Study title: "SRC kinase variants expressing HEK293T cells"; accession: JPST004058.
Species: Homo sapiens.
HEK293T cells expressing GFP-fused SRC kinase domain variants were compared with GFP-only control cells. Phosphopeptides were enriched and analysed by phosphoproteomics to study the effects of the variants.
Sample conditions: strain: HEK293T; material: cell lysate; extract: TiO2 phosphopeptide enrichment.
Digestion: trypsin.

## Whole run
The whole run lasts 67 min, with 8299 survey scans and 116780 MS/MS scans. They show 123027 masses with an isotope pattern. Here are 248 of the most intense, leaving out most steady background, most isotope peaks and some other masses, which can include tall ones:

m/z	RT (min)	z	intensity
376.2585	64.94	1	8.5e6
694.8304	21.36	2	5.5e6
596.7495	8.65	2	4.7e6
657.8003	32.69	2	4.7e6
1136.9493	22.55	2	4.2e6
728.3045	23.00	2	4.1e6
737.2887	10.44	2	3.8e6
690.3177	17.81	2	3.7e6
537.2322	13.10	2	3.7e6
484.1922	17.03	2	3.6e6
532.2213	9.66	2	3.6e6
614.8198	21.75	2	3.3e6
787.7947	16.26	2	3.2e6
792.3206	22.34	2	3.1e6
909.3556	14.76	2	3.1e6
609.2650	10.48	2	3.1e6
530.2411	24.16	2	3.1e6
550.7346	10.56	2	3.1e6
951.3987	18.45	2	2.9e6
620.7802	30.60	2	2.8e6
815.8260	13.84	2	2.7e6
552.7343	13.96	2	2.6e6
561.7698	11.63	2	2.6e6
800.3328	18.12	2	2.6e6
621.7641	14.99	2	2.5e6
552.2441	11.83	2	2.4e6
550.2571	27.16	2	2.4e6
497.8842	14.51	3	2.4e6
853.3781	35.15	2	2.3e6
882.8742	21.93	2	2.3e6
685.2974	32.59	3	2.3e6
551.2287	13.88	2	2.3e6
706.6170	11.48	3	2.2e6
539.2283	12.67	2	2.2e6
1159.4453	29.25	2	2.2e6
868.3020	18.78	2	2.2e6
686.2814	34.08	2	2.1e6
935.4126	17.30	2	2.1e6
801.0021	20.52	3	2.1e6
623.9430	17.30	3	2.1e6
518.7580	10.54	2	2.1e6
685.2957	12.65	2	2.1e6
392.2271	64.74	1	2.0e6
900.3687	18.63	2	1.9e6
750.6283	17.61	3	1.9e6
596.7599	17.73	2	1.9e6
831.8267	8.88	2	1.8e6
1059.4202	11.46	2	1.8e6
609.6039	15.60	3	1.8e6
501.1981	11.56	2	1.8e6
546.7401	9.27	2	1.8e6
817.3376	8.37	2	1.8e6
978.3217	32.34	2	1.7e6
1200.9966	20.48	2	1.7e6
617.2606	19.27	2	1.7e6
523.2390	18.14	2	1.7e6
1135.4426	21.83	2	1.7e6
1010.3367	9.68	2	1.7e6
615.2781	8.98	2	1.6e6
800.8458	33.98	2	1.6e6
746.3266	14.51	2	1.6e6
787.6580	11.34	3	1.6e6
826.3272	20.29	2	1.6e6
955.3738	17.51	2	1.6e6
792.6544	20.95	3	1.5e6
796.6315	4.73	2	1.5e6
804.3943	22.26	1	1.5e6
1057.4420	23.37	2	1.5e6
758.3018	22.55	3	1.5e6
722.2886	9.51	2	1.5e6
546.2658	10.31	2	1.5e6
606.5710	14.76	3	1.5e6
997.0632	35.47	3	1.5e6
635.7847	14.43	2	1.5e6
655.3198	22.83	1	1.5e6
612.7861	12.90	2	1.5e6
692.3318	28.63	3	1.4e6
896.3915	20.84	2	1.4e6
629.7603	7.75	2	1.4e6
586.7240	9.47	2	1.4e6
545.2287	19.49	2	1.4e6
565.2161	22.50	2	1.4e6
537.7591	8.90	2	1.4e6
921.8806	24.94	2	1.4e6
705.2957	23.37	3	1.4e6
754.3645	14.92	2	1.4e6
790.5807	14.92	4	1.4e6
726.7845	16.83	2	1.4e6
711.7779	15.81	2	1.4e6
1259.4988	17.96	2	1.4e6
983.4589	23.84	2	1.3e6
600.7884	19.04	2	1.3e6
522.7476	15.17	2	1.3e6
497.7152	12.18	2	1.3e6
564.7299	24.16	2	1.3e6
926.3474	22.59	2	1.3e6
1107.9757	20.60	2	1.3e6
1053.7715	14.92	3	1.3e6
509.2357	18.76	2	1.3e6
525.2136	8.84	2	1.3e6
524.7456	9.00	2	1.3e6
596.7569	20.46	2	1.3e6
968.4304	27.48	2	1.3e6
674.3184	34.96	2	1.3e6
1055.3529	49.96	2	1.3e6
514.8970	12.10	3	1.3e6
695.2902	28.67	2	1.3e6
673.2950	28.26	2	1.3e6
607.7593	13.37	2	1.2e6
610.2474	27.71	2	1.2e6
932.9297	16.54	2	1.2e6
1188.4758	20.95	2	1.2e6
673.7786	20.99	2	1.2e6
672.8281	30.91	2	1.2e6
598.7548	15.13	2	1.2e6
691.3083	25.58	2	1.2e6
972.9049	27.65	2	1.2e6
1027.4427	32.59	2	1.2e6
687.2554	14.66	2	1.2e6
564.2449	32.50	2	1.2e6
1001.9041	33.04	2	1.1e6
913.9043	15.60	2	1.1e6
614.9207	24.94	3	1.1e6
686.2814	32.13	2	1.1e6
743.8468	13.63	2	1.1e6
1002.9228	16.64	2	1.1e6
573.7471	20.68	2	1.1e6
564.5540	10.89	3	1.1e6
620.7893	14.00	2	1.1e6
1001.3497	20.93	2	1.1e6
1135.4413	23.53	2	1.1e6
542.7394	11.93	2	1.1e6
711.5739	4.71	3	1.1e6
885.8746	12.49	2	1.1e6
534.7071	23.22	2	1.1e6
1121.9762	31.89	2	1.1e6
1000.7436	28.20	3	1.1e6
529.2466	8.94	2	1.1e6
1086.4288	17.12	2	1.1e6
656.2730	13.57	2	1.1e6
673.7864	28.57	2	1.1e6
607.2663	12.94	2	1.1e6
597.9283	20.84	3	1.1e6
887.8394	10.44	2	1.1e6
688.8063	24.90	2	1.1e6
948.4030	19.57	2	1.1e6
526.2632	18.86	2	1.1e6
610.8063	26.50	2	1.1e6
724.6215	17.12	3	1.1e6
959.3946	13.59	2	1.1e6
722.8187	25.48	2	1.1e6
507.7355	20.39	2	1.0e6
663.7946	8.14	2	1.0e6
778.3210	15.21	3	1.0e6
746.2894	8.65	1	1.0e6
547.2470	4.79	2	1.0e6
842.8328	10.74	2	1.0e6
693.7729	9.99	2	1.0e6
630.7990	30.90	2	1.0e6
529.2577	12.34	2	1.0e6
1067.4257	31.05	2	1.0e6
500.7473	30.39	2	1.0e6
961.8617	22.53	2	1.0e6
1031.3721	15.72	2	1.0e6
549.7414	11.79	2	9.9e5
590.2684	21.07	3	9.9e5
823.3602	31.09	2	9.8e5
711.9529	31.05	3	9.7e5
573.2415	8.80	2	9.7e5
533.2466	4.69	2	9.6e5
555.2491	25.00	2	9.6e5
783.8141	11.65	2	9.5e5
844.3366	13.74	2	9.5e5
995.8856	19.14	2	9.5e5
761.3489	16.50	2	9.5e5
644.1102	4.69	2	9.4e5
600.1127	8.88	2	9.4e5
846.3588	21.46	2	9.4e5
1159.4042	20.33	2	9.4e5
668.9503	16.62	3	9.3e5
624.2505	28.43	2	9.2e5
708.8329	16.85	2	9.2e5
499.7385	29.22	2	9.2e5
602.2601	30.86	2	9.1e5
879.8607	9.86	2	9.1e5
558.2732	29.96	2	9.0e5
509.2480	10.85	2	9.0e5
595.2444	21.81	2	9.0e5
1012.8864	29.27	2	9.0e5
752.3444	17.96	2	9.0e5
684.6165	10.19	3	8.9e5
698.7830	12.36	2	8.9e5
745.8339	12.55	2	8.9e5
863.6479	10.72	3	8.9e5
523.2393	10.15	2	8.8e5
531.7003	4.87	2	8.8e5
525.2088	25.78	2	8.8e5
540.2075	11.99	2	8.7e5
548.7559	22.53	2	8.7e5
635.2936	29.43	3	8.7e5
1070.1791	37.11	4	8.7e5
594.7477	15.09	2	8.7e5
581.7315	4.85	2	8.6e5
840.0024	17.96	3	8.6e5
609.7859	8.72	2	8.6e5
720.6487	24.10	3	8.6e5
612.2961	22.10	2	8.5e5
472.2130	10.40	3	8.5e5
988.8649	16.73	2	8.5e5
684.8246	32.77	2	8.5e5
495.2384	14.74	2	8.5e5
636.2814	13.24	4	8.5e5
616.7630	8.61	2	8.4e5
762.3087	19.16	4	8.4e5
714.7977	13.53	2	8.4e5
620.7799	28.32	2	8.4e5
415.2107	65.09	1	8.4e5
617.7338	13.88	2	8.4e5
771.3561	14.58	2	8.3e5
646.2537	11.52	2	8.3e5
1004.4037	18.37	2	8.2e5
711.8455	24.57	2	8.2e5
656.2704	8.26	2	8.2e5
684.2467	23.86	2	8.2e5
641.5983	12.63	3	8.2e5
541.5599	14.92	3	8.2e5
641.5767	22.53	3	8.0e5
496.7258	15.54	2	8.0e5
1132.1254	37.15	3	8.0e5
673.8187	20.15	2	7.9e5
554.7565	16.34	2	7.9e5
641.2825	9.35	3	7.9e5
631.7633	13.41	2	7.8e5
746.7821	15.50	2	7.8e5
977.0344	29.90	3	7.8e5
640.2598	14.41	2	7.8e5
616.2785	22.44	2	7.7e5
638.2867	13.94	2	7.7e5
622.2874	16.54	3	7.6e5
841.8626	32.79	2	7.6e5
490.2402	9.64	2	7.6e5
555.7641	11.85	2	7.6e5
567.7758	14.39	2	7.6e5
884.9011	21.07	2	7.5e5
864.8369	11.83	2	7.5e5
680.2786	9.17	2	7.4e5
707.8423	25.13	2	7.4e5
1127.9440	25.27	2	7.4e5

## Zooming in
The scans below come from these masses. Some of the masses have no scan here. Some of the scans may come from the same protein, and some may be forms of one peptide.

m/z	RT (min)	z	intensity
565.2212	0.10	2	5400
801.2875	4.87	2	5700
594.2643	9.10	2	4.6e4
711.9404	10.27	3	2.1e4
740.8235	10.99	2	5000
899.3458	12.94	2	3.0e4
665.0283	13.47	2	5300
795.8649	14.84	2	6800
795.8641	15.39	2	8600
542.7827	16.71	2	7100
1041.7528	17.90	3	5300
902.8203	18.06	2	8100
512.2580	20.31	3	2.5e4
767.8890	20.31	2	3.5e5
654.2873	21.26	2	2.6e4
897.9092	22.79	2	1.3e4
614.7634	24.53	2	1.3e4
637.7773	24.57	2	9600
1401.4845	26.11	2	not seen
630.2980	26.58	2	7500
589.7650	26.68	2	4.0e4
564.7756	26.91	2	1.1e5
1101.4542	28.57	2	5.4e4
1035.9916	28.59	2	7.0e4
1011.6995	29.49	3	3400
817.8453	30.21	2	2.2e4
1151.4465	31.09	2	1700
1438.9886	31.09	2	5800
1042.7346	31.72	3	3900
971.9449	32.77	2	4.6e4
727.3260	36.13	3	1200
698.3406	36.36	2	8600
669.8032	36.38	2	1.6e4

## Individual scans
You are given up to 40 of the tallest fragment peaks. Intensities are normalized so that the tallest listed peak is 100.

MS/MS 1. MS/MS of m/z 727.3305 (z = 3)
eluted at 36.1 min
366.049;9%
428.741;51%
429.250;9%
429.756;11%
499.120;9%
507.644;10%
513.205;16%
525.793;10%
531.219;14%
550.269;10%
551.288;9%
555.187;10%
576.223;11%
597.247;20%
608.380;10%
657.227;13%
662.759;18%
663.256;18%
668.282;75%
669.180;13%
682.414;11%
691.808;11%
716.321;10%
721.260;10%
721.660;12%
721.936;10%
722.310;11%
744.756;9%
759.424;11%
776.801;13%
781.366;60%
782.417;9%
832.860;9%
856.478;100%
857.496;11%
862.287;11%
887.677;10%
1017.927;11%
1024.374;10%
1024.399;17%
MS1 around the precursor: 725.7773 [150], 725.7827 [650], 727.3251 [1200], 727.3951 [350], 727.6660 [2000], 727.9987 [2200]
Best candidate: HIDC(+57.02)AAIY(+79.97)GNEPEIGEALK (prob. 0.90)
Source protein: Aldo-keto reductase family 1 member A1 (AKR1A1, P14550)
Assignments: {"y8²⁺": 428.741, "b5": 597.247, "b11²⁺": 662.759, "b11²⁺ M+1": 663.256, "b6": 668.282, "parent-NH3³⁺": 721.660, "y7": 759.424, "b7": 781.366, "y8": 856.478, "b8": 1024.399}

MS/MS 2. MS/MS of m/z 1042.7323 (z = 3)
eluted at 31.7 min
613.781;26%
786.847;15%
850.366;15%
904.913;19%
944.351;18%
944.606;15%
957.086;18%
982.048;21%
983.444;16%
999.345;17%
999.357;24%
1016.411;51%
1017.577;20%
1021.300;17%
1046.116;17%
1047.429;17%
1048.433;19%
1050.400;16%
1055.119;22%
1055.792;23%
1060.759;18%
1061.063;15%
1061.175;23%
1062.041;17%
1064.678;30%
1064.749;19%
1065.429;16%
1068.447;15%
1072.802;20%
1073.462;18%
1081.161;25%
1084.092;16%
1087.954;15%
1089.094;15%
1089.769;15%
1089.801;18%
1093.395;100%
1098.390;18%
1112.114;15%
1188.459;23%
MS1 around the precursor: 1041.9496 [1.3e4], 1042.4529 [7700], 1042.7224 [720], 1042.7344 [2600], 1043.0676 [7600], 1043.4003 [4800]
Best candidate: GDSGVDTQNS(+79.97)EGNADEEDPLGPNC(+57.02)YYDK (prob. 0.20); GDS(+79.97)GVDTQNSEGNADEEDPLGPNC(+57.02)YYDK (prob. 0.20); GDSGVDT(+79.97)QNSEGNADEEDPLGPNC(+57.02)YYDK (prob. 0.15)
Same sequence; the site is what is uncertain.
Source protein: Protein LSM14 homolog A (LSM14A, Q8ND56), if the peptide is right
Assignments for the first candidate: {"y10²⁺": 613.781, "y8": 1016.411}

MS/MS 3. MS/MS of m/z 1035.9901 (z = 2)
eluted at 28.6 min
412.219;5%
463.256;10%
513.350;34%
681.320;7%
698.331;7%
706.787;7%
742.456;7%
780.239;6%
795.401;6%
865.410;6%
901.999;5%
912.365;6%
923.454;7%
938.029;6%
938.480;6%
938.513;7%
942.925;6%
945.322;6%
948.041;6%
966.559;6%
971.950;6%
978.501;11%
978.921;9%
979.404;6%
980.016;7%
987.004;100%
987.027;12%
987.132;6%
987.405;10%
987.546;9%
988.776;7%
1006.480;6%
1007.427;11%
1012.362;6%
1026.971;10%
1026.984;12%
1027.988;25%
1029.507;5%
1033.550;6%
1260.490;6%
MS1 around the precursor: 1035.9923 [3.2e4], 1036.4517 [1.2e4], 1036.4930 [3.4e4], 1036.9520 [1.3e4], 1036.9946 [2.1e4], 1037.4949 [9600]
Best candidate: TQLS(+79.97)QGRSS(+79.97)PQLDPLRK (prob. 0.30); TQLSQGRS(+79.97)S(+79.97)PQLDPLRK (prob. 0.10); T(+79.97)QLSQGRSS(+79.97)PQLDPLRK (prob. 0.10); TQLS(+79.97)QGRS(+79.97)SPQLDPLRK (prob. 0.05)
Same sequence; the site is what is uncertain.
Source protein: Protein LSM14 homolog A (LSM14A, Q8ND56), if the peptide is right
Assignments for the first candidate: {"b4-H3PO4": 412.219, "y4": 513.350, "y8": 966.559, "parent-H3PO4²⁺": 987.004, "b9-H3PO4": 1007.427, "parent-H2O²⁺": 1026.984}

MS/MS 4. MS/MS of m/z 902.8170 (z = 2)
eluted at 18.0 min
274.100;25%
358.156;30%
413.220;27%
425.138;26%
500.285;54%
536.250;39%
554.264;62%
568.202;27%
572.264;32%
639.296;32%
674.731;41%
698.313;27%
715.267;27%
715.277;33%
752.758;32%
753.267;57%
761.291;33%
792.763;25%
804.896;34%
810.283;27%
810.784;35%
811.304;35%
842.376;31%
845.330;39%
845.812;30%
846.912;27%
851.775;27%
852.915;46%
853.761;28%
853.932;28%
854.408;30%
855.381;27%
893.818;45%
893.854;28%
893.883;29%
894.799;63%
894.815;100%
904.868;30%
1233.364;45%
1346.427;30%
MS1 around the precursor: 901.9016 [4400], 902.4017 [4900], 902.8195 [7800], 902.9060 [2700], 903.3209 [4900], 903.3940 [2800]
Best candidate: NADGTIC(+57.02)Y(+79.97)DS(+79.97)THYK (prob. 0.40); NADGTIC(+57.02)Y(+79.97)DSTHY(+79.97)K (prob. 0.25); NADGTIC(+57.02)Y(+79.97)DST(+79.97)HYK (prob. 0.20)
Same sequence; the site is what is uncertain.
Source protein: Aldo-keto reductase family 1 member A1 (AKR1A1, P14550)
Assignments for the first candidate: {"int. DGT": 274.100, "b6-H2O": 554.264, "y8-H3PO4²⁺": 568.202, "b6": 572.264, "b7-NH3": 715.267, "y5": 715.277, "y11²⁺": 752.758, "y12-H3PO4²⁺": 761.291, "y12²⁺": 810.283, "y12²⁺ M+1": 810.784, "parent-H2O²⁺": 893.818, "y8": 1233.364, "y9": 1346.427}

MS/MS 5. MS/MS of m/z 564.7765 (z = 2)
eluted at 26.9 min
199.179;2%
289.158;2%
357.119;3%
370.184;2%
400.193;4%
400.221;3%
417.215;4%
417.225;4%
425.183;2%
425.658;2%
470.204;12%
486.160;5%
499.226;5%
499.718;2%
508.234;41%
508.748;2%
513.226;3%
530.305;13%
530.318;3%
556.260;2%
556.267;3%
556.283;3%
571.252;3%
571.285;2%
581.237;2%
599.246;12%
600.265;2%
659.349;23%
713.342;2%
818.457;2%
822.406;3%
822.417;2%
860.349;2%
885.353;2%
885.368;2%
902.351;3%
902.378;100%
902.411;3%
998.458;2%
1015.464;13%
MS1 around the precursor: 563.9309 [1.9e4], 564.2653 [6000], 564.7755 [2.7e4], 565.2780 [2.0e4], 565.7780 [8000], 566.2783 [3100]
Best candidate: LLY(+79.97)EIQNR (prob. 0.99)
Source protein: OTU domain-containing protein 4 (OTUD4, Q01804)
Assignments: {"a2": 199.179, "y2": 289.158, "int. LY(+79.97)": 357.119, "y3-NH3": 400.193, "y3": 417.225, "b3": 470.204, "y7-H2O²⁺": 499.226, "y7-NH3²⁺": 499.718, "y7²⁺": 508.234, "y4": 530.305, "parent-NH3²⁺": 556.260, "a4": 571.252, "b4-H2O": 581.237, "b4": 599.246, "y5": 659.349, "y6-NH3": 885.353, "y6": 902.378, "y7": 1015.464}

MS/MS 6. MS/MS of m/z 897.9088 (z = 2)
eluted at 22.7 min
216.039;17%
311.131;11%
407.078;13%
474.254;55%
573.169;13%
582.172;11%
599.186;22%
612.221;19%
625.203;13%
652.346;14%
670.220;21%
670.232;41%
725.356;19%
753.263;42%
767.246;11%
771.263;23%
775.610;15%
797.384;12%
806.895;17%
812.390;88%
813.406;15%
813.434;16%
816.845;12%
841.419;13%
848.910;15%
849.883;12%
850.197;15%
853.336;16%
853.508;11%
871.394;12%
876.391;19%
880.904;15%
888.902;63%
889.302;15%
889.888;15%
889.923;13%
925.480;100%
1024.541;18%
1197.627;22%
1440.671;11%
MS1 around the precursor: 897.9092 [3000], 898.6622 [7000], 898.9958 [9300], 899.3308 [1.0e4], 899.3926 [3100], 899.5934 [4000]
Best candidate: DEDFYSILSLNS(+79.97)RR (prob. 0.65); DEDFY(+79.97)SILSLNSRR (prob. 0.10); DEDFYSILS(+79.97)LNSRR (prob. 0.10)
Same sequence; the site is what is uncertain.
Source protein: Probable E3 ubiquitin-protein ligase MARCHF10 (MARCHF10, Q8NA82)
Assignments for the first candidate: {"b5": 670.232, "y5": 725.356, "y6": 812.390, "parent-H3PO4²⁺": 848.910, "parent-H2O²⁺": 888.902, "y7": 925.480}

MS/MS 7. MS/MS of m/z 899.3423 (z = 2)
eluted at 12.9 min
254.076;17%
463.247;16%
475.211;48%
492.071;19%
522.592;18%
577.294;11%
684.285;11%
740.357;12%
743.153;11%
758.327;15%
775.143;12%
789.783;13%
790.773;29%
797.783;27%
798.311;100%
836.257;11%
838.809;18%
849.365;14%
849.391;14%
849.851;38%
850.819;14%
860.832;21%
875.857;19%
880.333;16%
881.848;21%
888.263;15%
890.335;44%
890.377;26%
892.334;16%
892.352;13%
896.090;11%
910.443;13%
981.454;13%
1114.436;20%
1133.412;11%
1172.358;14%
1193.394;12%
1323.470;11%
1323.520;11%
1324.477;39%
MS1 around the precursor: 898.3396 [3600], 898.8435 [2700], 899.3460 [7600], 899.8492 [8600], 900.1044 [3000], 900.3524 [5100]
Best candidate: SDSGKPY(+79.97)Y(+79.97)YNSQTK (prob. 0.85)
Source protein: Pre-mRNA-processing factor 40 homolog A (PRPF40A, O75400)
Assignments: {"y4": 463.247, "b5": 475.211, "y5": 577.294, "y6": 740.357, "y12²⁺": 798.311, "parent-H2O²⁺": 890.335, "y9": 1323.470}

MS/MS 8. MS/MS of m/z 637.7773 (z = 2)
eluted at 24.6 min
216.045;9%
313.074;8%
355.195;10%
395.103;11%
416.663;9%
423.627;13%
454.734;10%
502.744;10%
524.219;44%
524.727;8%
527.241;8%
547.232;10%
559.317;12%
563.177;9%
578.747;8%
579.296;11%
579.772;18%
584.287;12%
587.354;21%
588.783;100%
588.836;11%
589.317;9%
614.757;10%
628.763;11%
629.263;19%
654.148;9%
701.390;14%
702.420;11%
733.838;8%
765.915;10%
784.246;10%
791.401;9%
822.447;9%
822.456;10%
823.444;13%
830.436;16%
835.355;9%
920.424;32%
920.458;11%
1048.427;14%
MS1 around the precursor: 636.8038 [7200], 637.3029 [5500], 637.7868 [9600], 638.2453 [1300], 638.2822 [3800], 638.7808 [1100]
Best candidate: YS(+79.97)NENLDLAR (prob. 0.75); Y(+79.97)SNENLDLAR (prob. 0.15)
Same sequence; the site is what is uncertain.
Source protein: Lon protease homolog, mitochondrial (LONP1, P36776)
Assignments for the first candidate: {"y9-H2O²⁺": 547.232, "y5": 587.354, "parent-H3PO4²⁺": 588.783, "parent-H2O²⁺": 628.763, "parent-NH3²⁺": 629.263, "y6": 701.390, "b6-NH3": 784.246, "y7": 830.436}

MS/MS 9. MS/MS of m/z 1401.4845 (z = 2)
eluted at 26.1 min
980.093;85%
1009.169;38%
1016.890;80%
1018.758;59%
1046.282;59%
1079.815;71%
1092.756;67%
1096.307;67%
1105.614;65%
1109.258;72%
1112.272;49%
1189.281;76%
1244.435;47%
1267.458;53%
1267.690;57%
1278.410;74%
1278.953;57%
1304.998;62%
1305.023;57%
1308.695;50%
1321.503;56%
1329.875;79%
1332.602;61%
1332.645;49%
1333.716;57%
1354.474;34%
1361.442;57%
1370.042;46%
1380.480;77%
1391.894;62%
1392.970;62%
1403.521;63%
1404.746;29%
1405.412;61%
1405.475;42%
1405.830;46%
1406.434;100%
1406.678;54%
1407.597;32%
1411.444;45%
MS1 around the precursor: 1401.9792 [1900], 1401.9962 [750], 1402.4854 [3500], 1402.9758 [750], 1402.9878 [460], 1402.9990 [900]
Best candidate: unknown

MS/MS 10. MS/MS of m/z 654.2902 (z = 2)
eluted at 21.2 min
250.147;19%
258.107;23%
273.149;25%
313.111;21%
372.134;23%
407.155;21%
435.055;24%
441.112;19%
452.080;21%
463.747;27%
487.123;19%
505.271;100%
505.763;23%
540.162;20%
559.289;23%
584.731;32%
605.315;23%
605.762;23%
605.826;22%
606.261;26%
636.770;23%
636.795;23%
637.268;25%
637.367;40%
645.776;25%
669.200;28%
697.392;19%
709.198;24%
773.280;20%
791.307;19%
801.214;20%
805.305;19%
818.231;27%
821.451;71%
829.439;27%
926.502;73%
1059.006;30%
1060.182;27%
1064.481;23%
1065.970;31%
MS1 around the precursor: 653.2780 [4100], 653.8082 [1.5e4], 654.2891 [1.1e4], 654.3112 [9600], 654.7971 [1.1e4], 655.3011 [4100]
Best candidate: DQY(+79.97)ANYVVQK (prob. 0.60)
Source protein: Pumilio homolog 2 (PUM2, Q8TB72) (or a close relative), if the peptide is right
Assignments: {"b3": 487.123, "parent-NH3²⁺": 645.776, "b6-NH3": 818.231, "y7": 821.451, "y8": 1064.481}

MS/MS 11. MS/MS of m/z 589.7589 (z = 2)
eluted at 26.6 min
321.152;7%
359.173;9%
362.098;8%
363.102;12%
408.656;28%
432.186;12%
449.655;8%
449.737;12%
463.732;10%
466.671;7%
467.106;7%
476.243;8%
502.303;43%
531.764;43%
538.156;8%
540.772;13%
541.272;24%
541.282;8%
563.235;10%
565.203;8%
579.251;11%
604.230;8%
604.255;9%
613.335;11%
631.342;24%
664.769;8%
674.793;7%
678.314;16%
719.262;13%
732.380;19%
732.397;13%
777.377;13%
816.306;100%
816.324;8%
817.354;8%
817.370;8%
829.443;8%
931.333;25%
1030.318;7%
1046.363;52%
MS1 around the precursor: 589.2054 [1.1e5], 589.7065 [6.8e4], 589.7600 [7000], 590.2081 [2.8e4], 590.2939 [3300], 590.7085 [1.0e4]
Best candidate: (-17.03)-QAS(+79.97)PTEVVER (prob. 0.99)
Source protein: Pumilio homolog 2 (PUM2, Q8TB72)
Assignments: {"y8-H3PO4²⁺": 449.737, "y4": 502.303, "parent-H3PO4²⁺": 540.772, "b6-H3PO4": 579.251, "y5-H2O": 613.335, "y5": 631.342, "b7-H3PO4": 678.314, "y6": 732.397, "b8-H3PO4": 777.377, "y7": 829.443}

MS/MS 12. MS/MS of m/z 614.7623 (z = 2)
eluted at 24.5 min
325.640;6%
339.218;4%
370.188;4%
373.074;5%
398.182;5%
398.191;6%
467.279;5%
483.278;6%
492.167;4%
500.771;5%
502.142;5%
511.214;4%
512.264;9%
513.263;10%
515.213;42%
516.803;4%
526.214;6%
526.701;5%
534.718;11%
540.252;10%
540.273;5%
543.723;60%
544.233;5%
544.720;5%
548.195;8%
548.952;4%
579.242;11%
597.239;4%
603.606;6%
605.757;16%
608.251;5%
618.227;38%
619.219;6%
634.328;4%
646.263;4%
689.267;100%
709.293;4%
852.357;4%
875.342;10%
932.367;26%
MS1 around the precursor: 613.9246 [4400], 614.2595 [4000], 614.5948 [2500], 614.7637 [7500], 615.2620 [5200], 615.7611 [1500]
Best candidate: AAGPGWAAY(+79.97)ER (prob. 0.99)
Source protein: Ras GTPase-activating-like protein IQGAP3 (IQGAP3, Q86VI3)
Assignments: {"int. GPGW": 398.182, "a6": 512.264, "y8²⁺": 515.213, "y9-H2O²⁺": 534.718, "b6": 540.252, "y9²⁺": 543.723, "y10²⁺": 579.242, "parent-H2O²⁺": 605.757, "y4": 618.227, "y5": 689.267, "y6": 875.342, "y7": 932.367}

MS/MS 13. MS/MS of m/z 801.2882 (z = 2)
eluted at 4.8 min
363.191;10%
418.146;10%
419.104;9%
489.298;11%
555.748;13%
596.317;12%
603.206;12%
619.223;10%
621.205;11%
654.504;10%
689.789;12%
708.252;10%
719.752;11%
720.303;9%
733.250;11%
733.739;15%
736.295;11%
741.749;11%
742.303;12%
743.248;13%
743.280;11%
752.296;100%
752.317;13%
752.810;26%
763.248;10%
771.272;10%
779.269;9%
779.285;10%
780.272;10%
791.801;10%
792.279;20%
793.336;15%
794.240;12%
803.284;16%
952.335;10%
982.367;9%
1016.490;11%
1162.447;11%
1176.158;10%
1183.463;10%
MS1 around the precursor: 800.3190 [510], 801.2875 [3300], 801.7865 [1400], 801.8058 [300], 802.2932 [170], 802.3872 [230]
Best candidate: HNS(+79.97)TTSSTSSGGY(+79.97)R (prob. 0.75)
Source protein: Abl interactor 1 (ABI1, Q8IZP0), if the peptide is right
Assignments: {"y2": 418.146, "b3": 419.104, "y5": 619.223, "b5": 621.205, "parent-H3PO4²⁺": 752.296, "parent-H2O²⁺": 792.279, "y11": 1183.463}

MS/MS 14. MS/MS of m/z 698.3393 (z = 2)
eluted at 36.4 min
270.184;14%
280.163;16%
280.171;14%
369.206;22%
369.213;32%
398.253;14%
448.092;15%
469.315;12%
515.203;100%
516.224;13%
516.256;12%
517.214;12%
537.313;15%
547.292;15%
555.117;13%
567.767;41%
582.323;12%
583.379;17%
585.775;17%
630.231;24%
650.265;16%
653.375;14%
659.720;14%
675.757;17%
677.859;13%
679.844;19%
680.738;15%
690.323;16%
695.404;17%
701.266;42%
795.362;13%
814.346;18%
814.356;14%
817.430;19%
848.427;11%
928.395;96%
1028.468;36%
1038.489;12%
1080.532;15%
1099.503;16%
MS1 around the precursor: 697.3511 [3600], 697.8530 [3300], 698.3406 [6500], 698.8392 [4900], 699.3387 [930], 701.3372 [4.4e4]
Best candidate: PSLAVNLADPY(+79.97)R (prob. 0.99)
Source protein: Transcription factor JunB (JUNB, P17275)
Assignments: {"a3": 270.184, "b3-H2O": 280.163, "b4": 369.213, "y3": 515.203, "b6": 582.323, "y4": 630.231, "b7": 695.404, "y5": 701.266, "y6": 814.346, "y7": 928.395}

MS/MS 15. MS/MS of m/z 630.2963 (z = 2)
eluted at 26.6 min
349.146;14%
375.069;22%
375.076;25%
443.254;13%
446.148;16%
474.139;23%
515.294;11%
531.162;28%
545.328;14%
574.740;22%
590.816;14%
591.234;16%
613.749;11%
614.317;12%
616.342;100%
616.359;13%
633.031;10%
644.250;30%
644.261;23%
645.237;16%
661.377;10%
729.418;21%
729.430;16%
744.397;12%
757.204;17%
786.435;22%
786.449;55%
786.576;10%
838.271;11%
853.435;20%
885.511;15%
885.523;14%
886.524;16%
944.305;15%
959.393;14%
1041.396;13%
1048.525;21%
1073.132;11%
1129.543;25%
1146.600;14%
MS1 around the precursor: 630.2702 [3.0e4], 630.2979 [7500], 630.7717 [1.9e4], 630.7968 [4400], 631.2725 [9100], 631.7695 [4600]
Best candidate: MY(+79.97)VGLTPDKR (prob. 0.99)
Source protein: DNA topoisomerase 3-alpha (TOP3A, Q13472)
Assignments: {"b2": 375.076, "y8²⁺": 443.254, "a3": 446.148, "b3": 474.139, "y4": 515.294, "b4": 531.162, "y5": 616.342, "b5": 644.250, "y6": 729.430, "y7": 786.449, "y8": 885.511}

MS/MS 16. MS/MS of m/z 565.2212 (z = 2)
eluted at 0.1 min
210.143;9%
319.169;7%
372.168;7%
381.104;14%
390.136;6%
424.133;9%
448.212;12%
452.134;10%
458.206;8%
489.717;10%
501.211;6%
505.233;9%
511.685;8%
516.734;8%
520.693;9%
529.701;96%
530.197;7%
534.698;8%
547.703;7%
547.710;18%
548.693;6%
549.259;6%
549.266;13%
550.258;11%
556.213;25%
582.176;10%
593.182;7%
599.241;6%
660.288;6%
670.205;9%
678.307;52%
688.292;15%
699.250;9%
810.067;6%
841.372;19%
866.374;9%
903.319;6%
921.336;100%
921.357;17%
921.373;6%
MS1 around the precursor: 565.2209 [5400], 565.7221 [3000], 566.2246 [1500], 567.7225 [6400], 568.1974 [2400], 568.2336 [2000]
Best candidate: AHY(+79.97)ETEGSR (prob. 0.99)
Source protein: Nuclear factor of activated T-cells, cytoplasmic 3 (NFATC3, Q12968) (or a close relative)
Assignments: {"y3": 319.169, "a3": 424.133, "y4": 448.212, "b3": 452.134, "y8-H2O²⁺": 520.693, "y8²⁺": 529.701, "y5": 549.259, "parent-H2O²⁺": 556.213, "y6-H2O": 660.288, "y6": 678.307, "y7-H2O": 903.319, "y7": 921.336}

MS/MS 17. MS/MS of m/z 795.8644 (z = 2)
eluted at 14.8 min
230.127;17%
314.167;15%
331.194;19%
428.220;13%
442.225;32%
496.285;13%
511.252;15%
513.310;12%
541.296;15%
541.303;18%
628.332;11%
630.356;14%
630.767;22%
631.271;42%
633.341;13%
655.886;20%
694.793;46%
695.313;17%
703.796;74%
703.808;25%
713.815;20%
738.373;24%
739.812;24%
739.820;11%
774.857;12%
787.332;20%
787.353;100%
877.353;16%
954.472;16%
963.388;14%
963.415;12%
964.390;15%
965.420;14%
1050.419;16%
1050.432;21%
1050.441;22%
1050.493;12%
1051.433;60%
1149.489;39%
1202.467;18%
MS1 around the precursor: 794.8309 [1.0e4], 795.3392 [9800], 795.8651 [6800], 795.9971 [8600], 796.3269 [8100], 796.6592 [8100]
Best candidate: LAEQVSSY(+79.97)NESKR (prob. 0.95)
Source protein: GPALPP motifs-containing protein 1 (GPALPP1, Q8IXQ4)
Assignments: {"b3": 314.167, "b4": 442.225, "b5": 541.296, "b6": 628.332, "y10-NH3²⁺": 630.767, "y11-H2O²⁺": 694.793, "y11²⁺": 703.796, "parent-NH3²⁺": 787.353, "y7": 963.388, "y7 M+1": 964.390, "y8": 1050.419, "y9": 1149.489}

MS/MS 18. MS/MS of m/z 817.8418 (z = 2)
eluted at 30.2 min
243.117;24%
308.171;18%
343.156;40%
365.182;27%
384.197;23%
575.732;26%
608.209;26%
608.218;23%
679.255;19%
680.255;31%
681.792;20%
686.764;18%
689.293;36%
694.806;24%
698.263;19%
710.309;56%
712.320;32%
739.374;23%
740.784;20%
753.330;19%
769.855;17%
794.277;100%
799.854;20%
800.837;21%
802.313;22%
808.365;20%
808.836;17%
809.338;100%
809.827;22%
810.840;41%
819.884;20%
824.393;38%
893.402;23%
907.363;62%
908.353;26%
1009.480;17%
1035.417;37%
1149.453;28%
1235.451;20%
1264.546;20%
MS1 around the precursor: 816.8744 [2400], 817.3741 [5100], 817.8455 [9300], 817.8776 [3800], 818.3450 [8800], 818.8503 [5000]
Best candidate: EQLDNQLDAY(+79.97)MSK (prob. 0.99)
Source protein: Chromatin target of PRMT1 protein (CHTOP, Q9Y3Y2)
Assignments: {"y3": 365.182, "y4": 608.218, "y5": 679.255, "y11²⁺": 689.293, "b6-H2O": 710.309, "y12²⁺": 753.330, "y6": 794.277, "parent-H2O²⁺": 808.836, "parent-NH3²⁺": 809.338, "b7-NH3": 824.393, "y7": 907.363, "y8": 1035.417, "y9": 1149.453}

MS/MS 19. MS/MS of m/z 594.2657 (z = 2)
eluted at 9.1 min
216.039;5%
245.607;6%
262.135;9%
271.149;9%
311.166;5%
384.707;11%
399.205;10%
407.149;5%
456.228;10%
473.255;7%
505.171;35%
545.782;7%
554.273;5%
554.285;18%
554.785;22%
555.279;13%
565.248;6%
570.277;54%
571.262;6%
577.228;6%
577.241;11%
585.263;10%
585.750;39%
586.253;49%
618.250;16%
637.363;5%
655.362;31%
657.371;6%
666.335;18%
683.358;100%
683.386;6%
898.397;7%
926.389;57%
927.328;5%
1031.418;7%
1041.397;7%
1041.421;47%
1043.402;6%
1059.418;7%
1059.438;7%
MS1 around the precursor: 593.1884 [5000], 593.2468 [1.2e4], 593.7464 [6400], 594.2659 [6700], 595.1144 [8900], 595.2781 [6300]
Best candidate: RNQGNLY(+79.97)DK (prob. 0.99)
Source protein: Dolichyl-diphosphooligosaccharide--protein glycosyltransferase subunit STT3B (STT3B, Q8TCJ2)
Assignments: {"y2": 262.135, "b2": 271.149, "b3": 399.205, "b4": 456.228, "y3": 505.171, "b5": 570.277, "parent-H2O²⁺": 585.263, "parent-NH3²⁺": 585.750, "parent-NH3²⁺ M+1": 586.253, "y4": 618.250, "a6": 655.362, "b6-NH3": 666.335, "b6": 683.358, "a7": 898.397, "b7": 926.389, "y8": 1031.418, "b8": 1041.421}

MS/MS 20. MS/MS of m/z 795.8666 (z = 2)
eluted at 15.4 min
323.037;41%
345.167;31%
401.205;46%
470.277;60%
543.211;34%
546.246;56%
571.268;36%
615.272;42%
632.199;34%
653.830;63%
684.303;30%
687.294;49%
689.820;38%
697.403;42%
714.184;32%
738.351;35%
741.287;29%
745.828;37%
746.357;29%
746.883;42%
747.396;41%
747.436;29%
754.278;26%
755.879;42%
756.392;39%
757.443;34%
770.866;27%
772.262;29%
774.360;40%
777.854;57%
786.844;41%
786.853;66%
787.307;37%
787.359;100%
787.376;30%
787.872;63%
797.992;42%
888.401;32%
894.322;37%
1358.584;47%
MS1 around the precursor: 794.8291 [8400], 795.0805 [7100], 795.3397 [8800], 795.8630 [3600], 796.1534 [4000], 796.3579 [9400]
Best candidate: RLAEQVSSY(+79.97)NESK (prob. 0.25); RLAEQVS(+79.97)SYNESK (prob. 0.20); RLAEQVSS(+79.97)YNESK (prob. 0.10)
Same sequence; the site is what is uncertain.
Source protein: GPALPP motifs-containing protein 1 (GPALPP1, Q8IXQ4), if the peptide is right
Assignments for the first candidate: {"b4": 470.277, "b6": 697.403, "parent-H3PO4²⁺": 746.883, "parent-H2O²⁺": 786.853, "parent-NH3²⁺": 787.359, "y7": 894.322}

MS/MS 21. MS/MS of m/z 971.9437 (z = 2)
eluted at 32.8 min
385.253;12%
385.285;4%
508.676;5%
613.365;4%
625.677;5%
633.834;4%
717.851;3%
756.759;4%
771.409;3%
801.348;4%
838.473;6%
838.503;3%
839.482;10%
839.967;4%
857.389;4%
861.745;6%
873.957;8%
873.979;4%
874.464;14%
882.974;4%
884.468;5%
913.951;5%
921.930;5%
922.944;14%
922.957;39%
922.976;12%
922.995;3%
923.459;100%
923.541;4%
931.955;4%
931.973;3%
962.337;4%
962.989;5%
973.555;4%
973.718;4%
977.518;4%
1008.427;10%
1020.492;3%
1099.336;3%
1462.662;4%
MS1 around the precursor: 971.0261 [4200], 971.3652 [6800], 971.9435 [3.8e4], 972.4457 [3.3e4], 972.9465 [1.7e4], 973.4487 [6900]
Best candidate: TQLSQGRS(+79.97)S(+79.97)PQLDPLR (prob. 0.85)
Source protein: Protein LSM14 homolog A (LSM14A, Q8ND56)
Assignments: {"y3": 385.253, "y5": 613.365, "b7": 771.409, "y7": 838.473, "y14²⁺": 857.389, "parent-H3PO4²⁺": 922.957}

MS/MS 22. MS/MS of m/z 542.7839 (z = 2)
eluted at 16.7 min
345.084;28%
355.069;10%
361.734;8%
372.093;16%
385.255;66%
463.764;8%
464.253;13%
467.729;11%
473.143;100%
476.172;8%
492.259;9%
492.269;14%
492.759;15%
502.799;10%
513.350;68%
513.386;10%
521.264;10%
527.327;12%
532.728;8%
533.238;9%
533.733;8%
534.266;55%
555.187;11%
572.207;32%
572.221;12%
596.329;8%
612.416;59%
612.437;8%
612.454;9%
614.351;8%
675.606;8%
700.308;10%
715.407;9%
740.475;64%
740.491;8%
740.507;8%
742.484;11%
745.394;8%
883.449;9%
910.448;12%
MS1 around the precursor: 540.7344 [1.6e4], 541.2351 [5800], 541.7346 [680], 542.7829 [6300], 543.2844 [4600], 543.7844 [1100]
Best candidate: TY(+79.97)QVKPIR (prob. 0.99)
Source protein: Methionine aminopeptidase 2 (METAP2, P50579)
Assignments: {"b2": 345.084, "int. Y(+79.97)Q": 372.093, "y3": 385.255, "b3": 473.143, "y7²⁺": 492.259, "y4": 513.350, "parent-NH3²⁺": 534.266, "b4-NH3": 555.187, "b4": 572.207, "y5": 612.416, "b5": 700.308, "y6": 740.475, "b7": 910.448}

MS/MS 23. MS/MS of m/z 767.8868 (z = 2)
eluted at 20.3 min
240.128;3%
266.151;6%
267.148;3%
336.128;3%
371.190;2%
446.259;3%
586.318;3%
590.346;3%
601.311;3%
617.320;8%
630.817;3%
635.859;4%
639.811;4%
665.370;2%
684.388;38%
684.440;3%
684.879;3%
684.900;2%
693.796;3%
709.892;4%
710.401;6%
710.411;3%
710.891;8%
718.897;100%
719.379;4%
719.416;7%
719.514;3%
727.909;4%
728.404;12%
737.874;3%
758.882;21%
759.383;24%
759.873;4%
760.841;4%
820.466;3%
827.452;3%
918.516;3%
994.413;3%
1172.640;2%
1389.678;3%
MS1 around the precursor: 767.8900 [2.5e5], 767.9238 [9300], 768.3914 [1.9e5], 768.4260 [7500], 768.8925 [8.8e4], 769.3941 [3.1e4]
Best candidate: S(+79.97)PVSTRPLPSASQK (prob. 0.90)
Source protein: Protein LSM14 homolog A (LSM14A, Q8ND56)
Assignments: {"b3-H3PO4": 266.151, "a3": 336.128, "y11²⁺": 586.318, "y6": 617.320, "y12²⁺": 635.859, "y13²⁺": 684.388, "parent-H3PO4²⁺": 718.897, "parent-H2O²⁺": 758.882, "parent-NH3²⁺": 759.383, "b8-H3PO4": 820.466, "y8": 827.452}

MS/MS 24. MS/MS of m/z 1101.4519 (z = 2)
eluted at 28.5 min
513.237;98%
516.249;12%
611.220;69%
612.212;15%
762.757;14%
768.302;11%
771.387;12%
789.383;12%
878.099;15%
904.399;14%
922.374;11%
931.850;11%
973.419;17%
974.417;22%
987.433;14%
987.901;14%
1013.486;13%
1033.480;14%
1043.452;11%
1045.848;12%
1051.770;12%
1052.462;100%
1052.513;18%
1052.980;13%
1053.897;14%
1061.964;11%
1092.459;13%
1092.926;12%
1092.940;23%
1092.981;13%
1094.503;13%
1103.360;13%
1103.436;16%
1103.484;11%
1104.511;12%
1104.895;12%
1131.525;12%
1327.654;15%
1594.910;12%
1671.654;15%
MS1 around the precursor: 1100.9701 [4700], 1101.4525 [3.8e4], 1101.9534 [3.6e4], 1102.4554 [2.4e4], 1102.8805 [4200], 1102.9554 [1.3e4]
Best candidate: SRDAT(+79.97)PPVS(+79.97)PINMEDQER (prob. 0.50); S(+79.97)RDATPPVS(+79.97)PINMEDQER (prob. 0.10)
Same sequence; the site is what is uncertain.
Source protein: Transcription factor JunB (JUNB, P17275), if the peptide is right
Assignments for the first candidate: {"b5-H3PO4": 513.237, "b5": 611.220, "b8": 904.399, "y15²⁺": 922.374, "b9-H3PO4": 973.419, "parent-H3PO4²⁺": 1052.462, "parent-H2O²⁺": 1092.459, "parent-NH3²⁺": 1092.940, "y9": 1131.525}

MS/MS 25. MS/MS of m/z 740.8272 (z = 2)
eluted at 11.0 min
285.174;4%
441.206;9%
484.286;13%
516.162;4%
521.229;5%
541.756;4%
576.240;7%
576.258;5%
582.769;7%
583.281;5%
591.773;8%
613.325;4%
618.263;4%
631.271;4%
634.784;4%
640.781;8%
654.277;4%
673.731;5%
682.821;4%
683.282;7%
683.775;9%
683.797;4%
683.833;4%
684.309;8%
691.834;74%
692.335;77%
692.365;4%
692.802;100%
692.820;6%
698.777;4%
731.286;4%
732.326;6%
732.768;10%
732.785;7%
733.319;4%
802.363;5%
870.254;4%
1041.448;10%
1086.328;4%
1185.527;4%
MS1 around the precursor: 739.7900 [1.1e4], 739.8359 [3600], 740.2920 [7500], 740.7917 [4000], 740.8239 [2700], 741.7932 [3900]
Best candidate: S(+79.97)KGPSAAGEQEPDK (prob. 0.55)
Source protein: Methionine aminopeptidase 2 (METAP2, P50579), if the peptide is right
Assignments: {"parent-H3PO4²⁺": 691.834, "parent-H3PO4²⁺ M+1": 692.335, "y7": 802.363, "y12": 1185.527}

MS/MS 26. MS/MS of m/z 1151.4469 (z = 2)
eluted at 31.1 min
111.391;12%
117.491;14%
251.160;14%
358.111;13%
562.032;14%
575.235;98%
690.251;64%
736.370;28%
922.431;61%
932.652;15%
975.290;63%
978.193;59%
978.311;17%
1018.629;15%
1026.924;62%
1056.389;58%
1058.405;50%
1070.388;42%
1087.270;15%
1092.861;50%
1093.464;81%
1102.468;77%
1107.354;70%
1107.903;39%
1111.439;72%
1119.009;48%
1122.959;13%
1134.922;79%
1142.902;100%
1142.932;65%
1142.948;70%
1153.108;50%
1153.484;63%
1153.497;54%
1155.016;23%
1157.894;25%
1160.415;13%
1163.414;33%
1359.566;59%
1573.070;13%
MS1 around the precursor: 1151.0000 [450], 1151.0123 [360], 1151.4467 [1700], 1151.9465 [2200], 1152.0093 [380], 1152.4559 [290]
Best candidate: GHLDAELDAY(+79.97)M(+15.99)AQTDPETND (prob. 0.55); GHLDAELDAYM(+15.99)AQT(+79.97)DPETND (prob. 0.05)
Same sequence; the site is what is uncertain.
Source protein: Chromatin target of PRMT1 protein (CHTOP, Q9Y3Y2), if the peptide is right
Assignments for the first candidate: {"y5": 575.235, "y6": 690.251, "b7": 736.370, "b9": 922.431, "parent-H3PO4²⁺": 1102.468, "parent-NH3²⁺": 1142.932}

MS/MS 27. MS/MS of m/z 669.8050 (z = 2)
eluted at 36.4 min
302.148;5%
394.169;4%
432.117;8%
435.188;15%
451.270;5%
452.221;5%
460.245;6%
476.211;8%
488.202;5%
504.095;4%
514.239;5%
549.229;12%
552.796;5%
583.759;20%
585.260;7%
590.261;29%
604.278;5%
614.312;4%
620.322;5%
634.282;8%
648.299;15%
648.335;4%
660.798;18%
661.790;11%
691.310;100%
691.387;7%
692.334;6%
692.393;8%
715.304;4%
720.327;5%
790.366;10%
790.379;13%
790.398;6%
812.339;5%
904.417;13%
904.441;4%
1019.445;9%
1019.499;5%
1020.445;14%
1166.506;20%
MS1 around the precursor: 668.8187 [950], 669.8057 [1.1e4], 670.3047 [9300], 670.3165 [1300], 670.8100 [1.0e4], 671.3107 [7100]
Best candidate: ATFDNVTSY(+79.97)LK (prob. 0.99)
Source protein: tRNA (guanine-N(7)-)-methyltransferase non-catalytic subunit WDR4 (WDR4, P57081)
Assignments: {"b3-H2O": 302.148, "int. TSY(+79.97)": 432.117, "b4": 435.188, "int. FDNV": 476.211, "b5": 549.229, "y9²⁺": 583.759, "y4": 590.261, "y10²⁺": 634.282, "b6": 648.299, "parent-H2O²⁺": 660.798, "y5": 691.310, "y6": 790.379, "y7": 904.417, "y8": 1019.445, "y9": 1166.506}

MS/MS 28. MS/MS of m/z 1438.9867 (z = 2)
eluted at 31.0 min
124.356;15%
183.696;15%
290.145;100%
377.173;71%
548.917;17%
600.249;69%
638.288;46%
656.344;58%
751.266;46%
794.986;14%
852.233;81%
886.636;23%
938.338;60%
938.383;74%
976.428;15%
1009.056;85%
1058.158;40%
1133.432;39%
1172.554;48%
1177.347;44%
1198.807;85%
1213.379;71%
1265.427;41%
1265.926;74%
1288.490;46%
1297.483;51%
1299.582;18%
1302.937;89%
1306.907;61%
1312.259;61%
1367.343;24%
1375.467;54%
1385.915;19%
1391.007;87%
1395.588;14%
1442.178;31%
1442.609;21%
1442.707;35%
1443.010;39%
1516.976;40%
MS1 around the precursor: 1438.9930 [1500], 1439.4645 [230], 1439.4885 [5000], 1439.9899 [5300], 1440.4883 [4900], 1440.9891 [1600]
Best candidate: GAYGGGYGGY(+79.97)DDYNGYNDGY(+79.97)GFGSDR (prob. 0.15); GAYGGGY(+79.97)GGYDDYNGYNDGY(+79.97)GFGSDR (prob. 0.10); GAYGGGYGGYDDY(+79.97)NGYNDGY(+79.97)GFGSDR (prob. 0.10); GAY(+79.97)GGGYGGYDDYNGYNDGY(+79.97)GFGSDR (prob. 0.10)
Same sequence; the site is what is uncertain.
Source protein: Heterogeneous nuclear ribonucleoprotein H (HNRNPH1, P31943), if the peptide is right
Assignments for the first candidate: {"y2": 290.145, "y3": 377.173, "y6": 638.288, "y13²⁺": 751.266, "y8": 938.338, "b12": 1213.379}

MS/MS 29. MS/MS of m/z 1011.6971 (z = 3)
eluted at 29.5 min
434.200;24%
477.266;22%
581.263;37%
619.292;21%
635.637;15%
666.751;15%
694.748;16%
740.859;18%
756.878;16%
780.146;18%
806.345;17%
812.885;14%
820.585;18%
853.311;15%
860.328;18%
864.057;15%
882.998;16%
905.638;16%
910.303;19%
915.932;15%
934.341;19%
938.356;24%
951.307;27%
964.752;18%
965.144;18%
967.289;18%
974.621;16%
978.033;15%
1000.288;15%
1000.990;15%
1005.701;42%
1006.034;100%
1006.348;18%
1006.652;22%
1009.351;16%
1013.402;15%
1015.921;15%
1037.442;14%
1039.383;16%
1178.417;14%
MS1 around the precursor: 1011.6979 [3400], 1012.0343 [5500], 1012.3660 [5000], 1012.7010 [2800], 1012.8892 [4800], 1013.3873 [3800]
Best candidate: RGAYGGGYGGY(+79.97)DDYNGYNDGY(+79.97)GFGSDR (prob. 0.15); RGAYGGGYGGYDDY(+79.97)NGYNDGY(+79.97)GFGSDR (prob. 0.10); RGAYGGGYGGYDDYNGY(+79.97)NDGY(+79.97)GFGSDR (prob. 0.10); RGAYGGGY(+79.97)GGYDDYNGYNDGY(+79.97)GFGSDR (prob. 0.05)
Same sequence; the site is what is uncertain.
Source protein: Heterogeneous nuclear ribonucleoprotein H (HNRNPH1, P31943), if the peptide is right
Assignments for the first candidate: {"y4": 434.200, "y5": 581.263, "b7": 619.292, "y8": 938.356, "parent-H2O³⁺": 1005.701, "parent-NH3³⁺": 1006.034, "b19-H2O²⁺": 1039.383}

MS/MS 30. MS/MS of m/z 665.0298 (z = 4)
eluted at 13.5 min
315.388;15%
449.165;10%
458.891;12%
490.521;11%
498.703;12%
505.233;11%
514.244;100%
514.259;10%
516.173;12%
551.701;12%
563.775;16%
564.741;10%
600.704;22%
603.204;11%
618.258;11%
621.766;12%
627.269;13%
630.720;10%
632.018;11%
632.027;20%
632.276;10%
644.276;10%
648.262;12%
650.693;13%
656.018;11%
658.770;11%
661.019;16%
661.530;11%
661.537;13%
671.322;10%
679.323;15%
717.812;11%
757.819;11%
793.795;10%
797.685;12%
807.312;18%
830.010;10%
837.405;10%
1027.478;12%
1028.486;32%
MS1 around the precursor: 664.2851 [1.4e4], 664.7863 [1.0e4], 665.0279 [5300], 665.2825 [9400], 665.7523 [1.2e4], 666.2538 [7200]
Best candidate: GNTES(+79.97)KTDGDDTETVPSEQSHASGK (prob. 0.25); GNTESKT(+79.97)DGDDTETVPSEQSHASGK (prob. 0.15); GNT(+79.97)ESKTDGDDTETVPSEQSHASGK (prob. 0.10); GNTESKTDGDDT(+79.97)ETVPSEQSHASGK (prob. 0.05)
Same sequence; the site is what is uncertain.
Source protein: Ribosome quality control complex subunit TCF25 (TCF25, Q9BQ70), if the peptide is right
Assignments for the first candidate: {"y10-H2O²⁺": 505.233, "y10²⁺": 514.244, "y11²⁺": 563.775, "b11²⁺": 600.704, "b15-NH3²⁺": 807.312, "y10": 1027.478}

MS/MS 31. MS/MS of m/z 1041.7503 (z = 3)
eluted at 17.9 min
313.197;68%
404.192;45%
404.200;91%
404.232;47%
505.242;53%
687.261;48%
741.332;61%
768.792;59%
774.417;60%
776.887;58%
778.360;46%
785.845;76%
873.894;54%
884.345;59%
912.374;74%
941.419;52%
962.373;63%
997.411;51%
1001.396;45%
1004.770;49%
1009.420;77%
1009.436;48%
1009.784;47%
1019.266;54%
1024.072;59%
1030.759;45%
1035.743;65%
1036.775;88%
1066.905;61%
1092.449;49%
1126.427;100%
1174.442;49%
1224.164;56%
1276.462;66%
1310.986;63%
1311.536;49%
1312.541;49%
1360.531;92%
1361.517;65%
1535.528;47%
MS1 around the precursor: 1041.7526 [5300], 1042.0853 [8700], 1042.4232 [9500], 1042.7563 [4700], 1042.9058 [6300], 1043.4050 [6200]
Best candidate: HSSNSSSGPVSSSSATQSSSSDVDS(+79.97)DATPC(+57.02)K (prob. 0.15); HSSNSSSGPVSSSSATQSSSS(+79.97)DVDSDATPC(+57.02)K (prob. 0.10); HSSNSSSGPVSSSSATQSSS(+79.97)SDVDSDATPC(+57.02)K (prob. 0.10); HSSNSSSGPVSSSSATQSS(+79.97)SSDVDSDATPC(+57.02)K (prob. 0.05)
Same sequence; the site is what is uncertain.
Source protein: Isoform 5 of Terminal nucleotidyltransferase 4B (TENT4B, Q8NDF8-5) (or a close relative), if the peptide is right
Assignments for the first candidate: {"y3": 404.192, "y4": 505.242, "b7": 687.261, "b17-H2O²⁺": 785.845, "b11-H2O": 1009.436, "parent-H2O³⁺": 1035.743, "b28-H3PO4²⁺": 1311.536, "b28²⁺": 1360.531, "y12": 1361.517, "y14": 1535.528}

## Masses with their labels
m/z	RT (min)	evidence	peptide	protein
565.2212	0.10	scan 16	AHY(+79.97)ETEGSR	NFATC3 (or a close relative)
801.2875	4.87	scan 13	HNS(+79.97)TTSSTSSGGY(+79.97)R (uncertain)	ABI1, if the peptide is right
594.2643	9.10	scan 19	RNQGNLY(+79.97)DK	STT3B
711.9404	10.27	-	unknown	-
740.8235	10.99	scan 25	S(+79.97)KGPSAAGEQEPDK (uncertain)	METAP2, if the peptide is right
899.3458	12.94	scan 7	SDSGKPY(+79.97)Y(+79.97)YNSQTK	PRPF40A
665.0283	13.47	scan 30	GNTES(+79.97)KTDGDDTETVPSEQSHASGK (only a guess)	TCF25, if the peptide is right
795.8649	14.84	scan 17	LAEQVSSY(+79.97)NESKR	GPALPP1
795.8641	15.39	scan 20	RLAEQVSSY(+79.97)NESK (only a guess)	GPALPP1, if the peptide is right
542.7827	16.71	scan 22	TY(+79.97)QVKPIR	METAP2
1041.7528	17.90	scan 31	HSSNSSSGPVSSSSATQSSSSDVDS(+79.97)DATPC(+57.02)K (only a guess)	TENT4B (or a close relative), if the peptide is right
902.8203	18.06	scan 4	NADGTIC(+57.02)Y(+79.97)DS(+79.97)THYK (site uncertain)	AKR1A1
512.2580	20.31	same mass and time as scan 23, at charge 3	S(+79.97)PVSTRPLPSASQK	LSM14A
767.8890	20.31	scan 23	S(+79.97)PVSTRPLPSASQK	LSM14A
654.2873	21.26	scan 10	DQY(+79.97)ANYVVQK (uncertain)	PUM2 (or a close relative), if the peptide is right
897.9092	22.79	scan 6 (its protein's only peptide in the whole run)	DEDFYSILSLNS(+79.97)RR (site uncertain)	MARCHF10 (rests on one peptide)
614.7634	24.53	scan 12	AAGPGWAAY(+79.97)ER	IQGAP3
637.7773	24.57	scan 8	YS(+79.97)NENLDLAR (site uncertain)	LONP1
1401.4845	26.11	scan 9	unknown	-
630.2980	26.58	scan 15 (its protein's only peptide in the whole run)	MY(+79.97)VGLTPDKR	TOP3A (rests on one peptide)
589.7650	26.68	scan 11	(-17.03)-QAS(+79.97)PTEVVER	PUM2
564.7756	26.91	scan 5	LLY(+79.97)EIQNR	OTUD4
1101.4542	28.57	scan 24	SRDAT(+79.97)PPVS(+79.97)PINMEDQER (uncertain)	JUNB, if the peptide is right
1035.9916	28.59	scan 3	TQLS(+79.97)QGRSS(+79.97)PQLDPLRK (only a guess)	LSM14A, if the peptide is right
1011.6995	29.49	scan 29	RGAYGGGYGGY(+79.97)DDYNGYNDGY(+79.97)GFGSDR (only a guess)	HNRNPH1, if the peptide is right
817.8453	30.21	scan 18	EQLDNQLDAY(+79.97)MSK	CHTOP
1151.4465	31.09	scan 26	GHLDAELDAY(+79.97)M(+15.99)AQTDPETND (uncertain)	CHTOP, if the peptide is right
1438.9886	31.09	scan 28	GAYGGGYGGY(+79.97)DDYNGYNDGY(+79.97)GFGSDR (only a guess)	HNRNPH1, if the peptide is right
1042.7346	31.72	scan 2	GDSGVDTQNS(+79.97)EGNADEEDPLGPNC(+57.02)YYDK (only a guess)	LSM14A, if the peptide is right
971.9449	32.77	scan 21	TQLSQGRS(+79.97)S(+79.97)PQLDPLR	LSM14A
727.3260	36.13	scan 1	HIDC(+57.02)AAIY(+79.97)GNEPEIGEALK	AKR1A1
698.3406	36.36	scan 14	PSLAVNLADPY(+79.97)R	JUNB
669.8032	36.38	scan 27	ATFDNVTSY(+79.97)LK	WDR4

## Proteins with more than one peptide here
- Scans 1 and 4: 2 peptides of Aldo-keto reductase family 1 member A1 (AKR1A1, P14550). These scans cover residues 43-61 and 128-141 of its 325 residues.
- Scans 21 and 23: 2 peptides of Protein LSM14 homolog A (LSM14A, Q8ND56). These scans cover residues 175-190 and 216-229 of its 463 residues. Scans 2 and 3 may belong here too.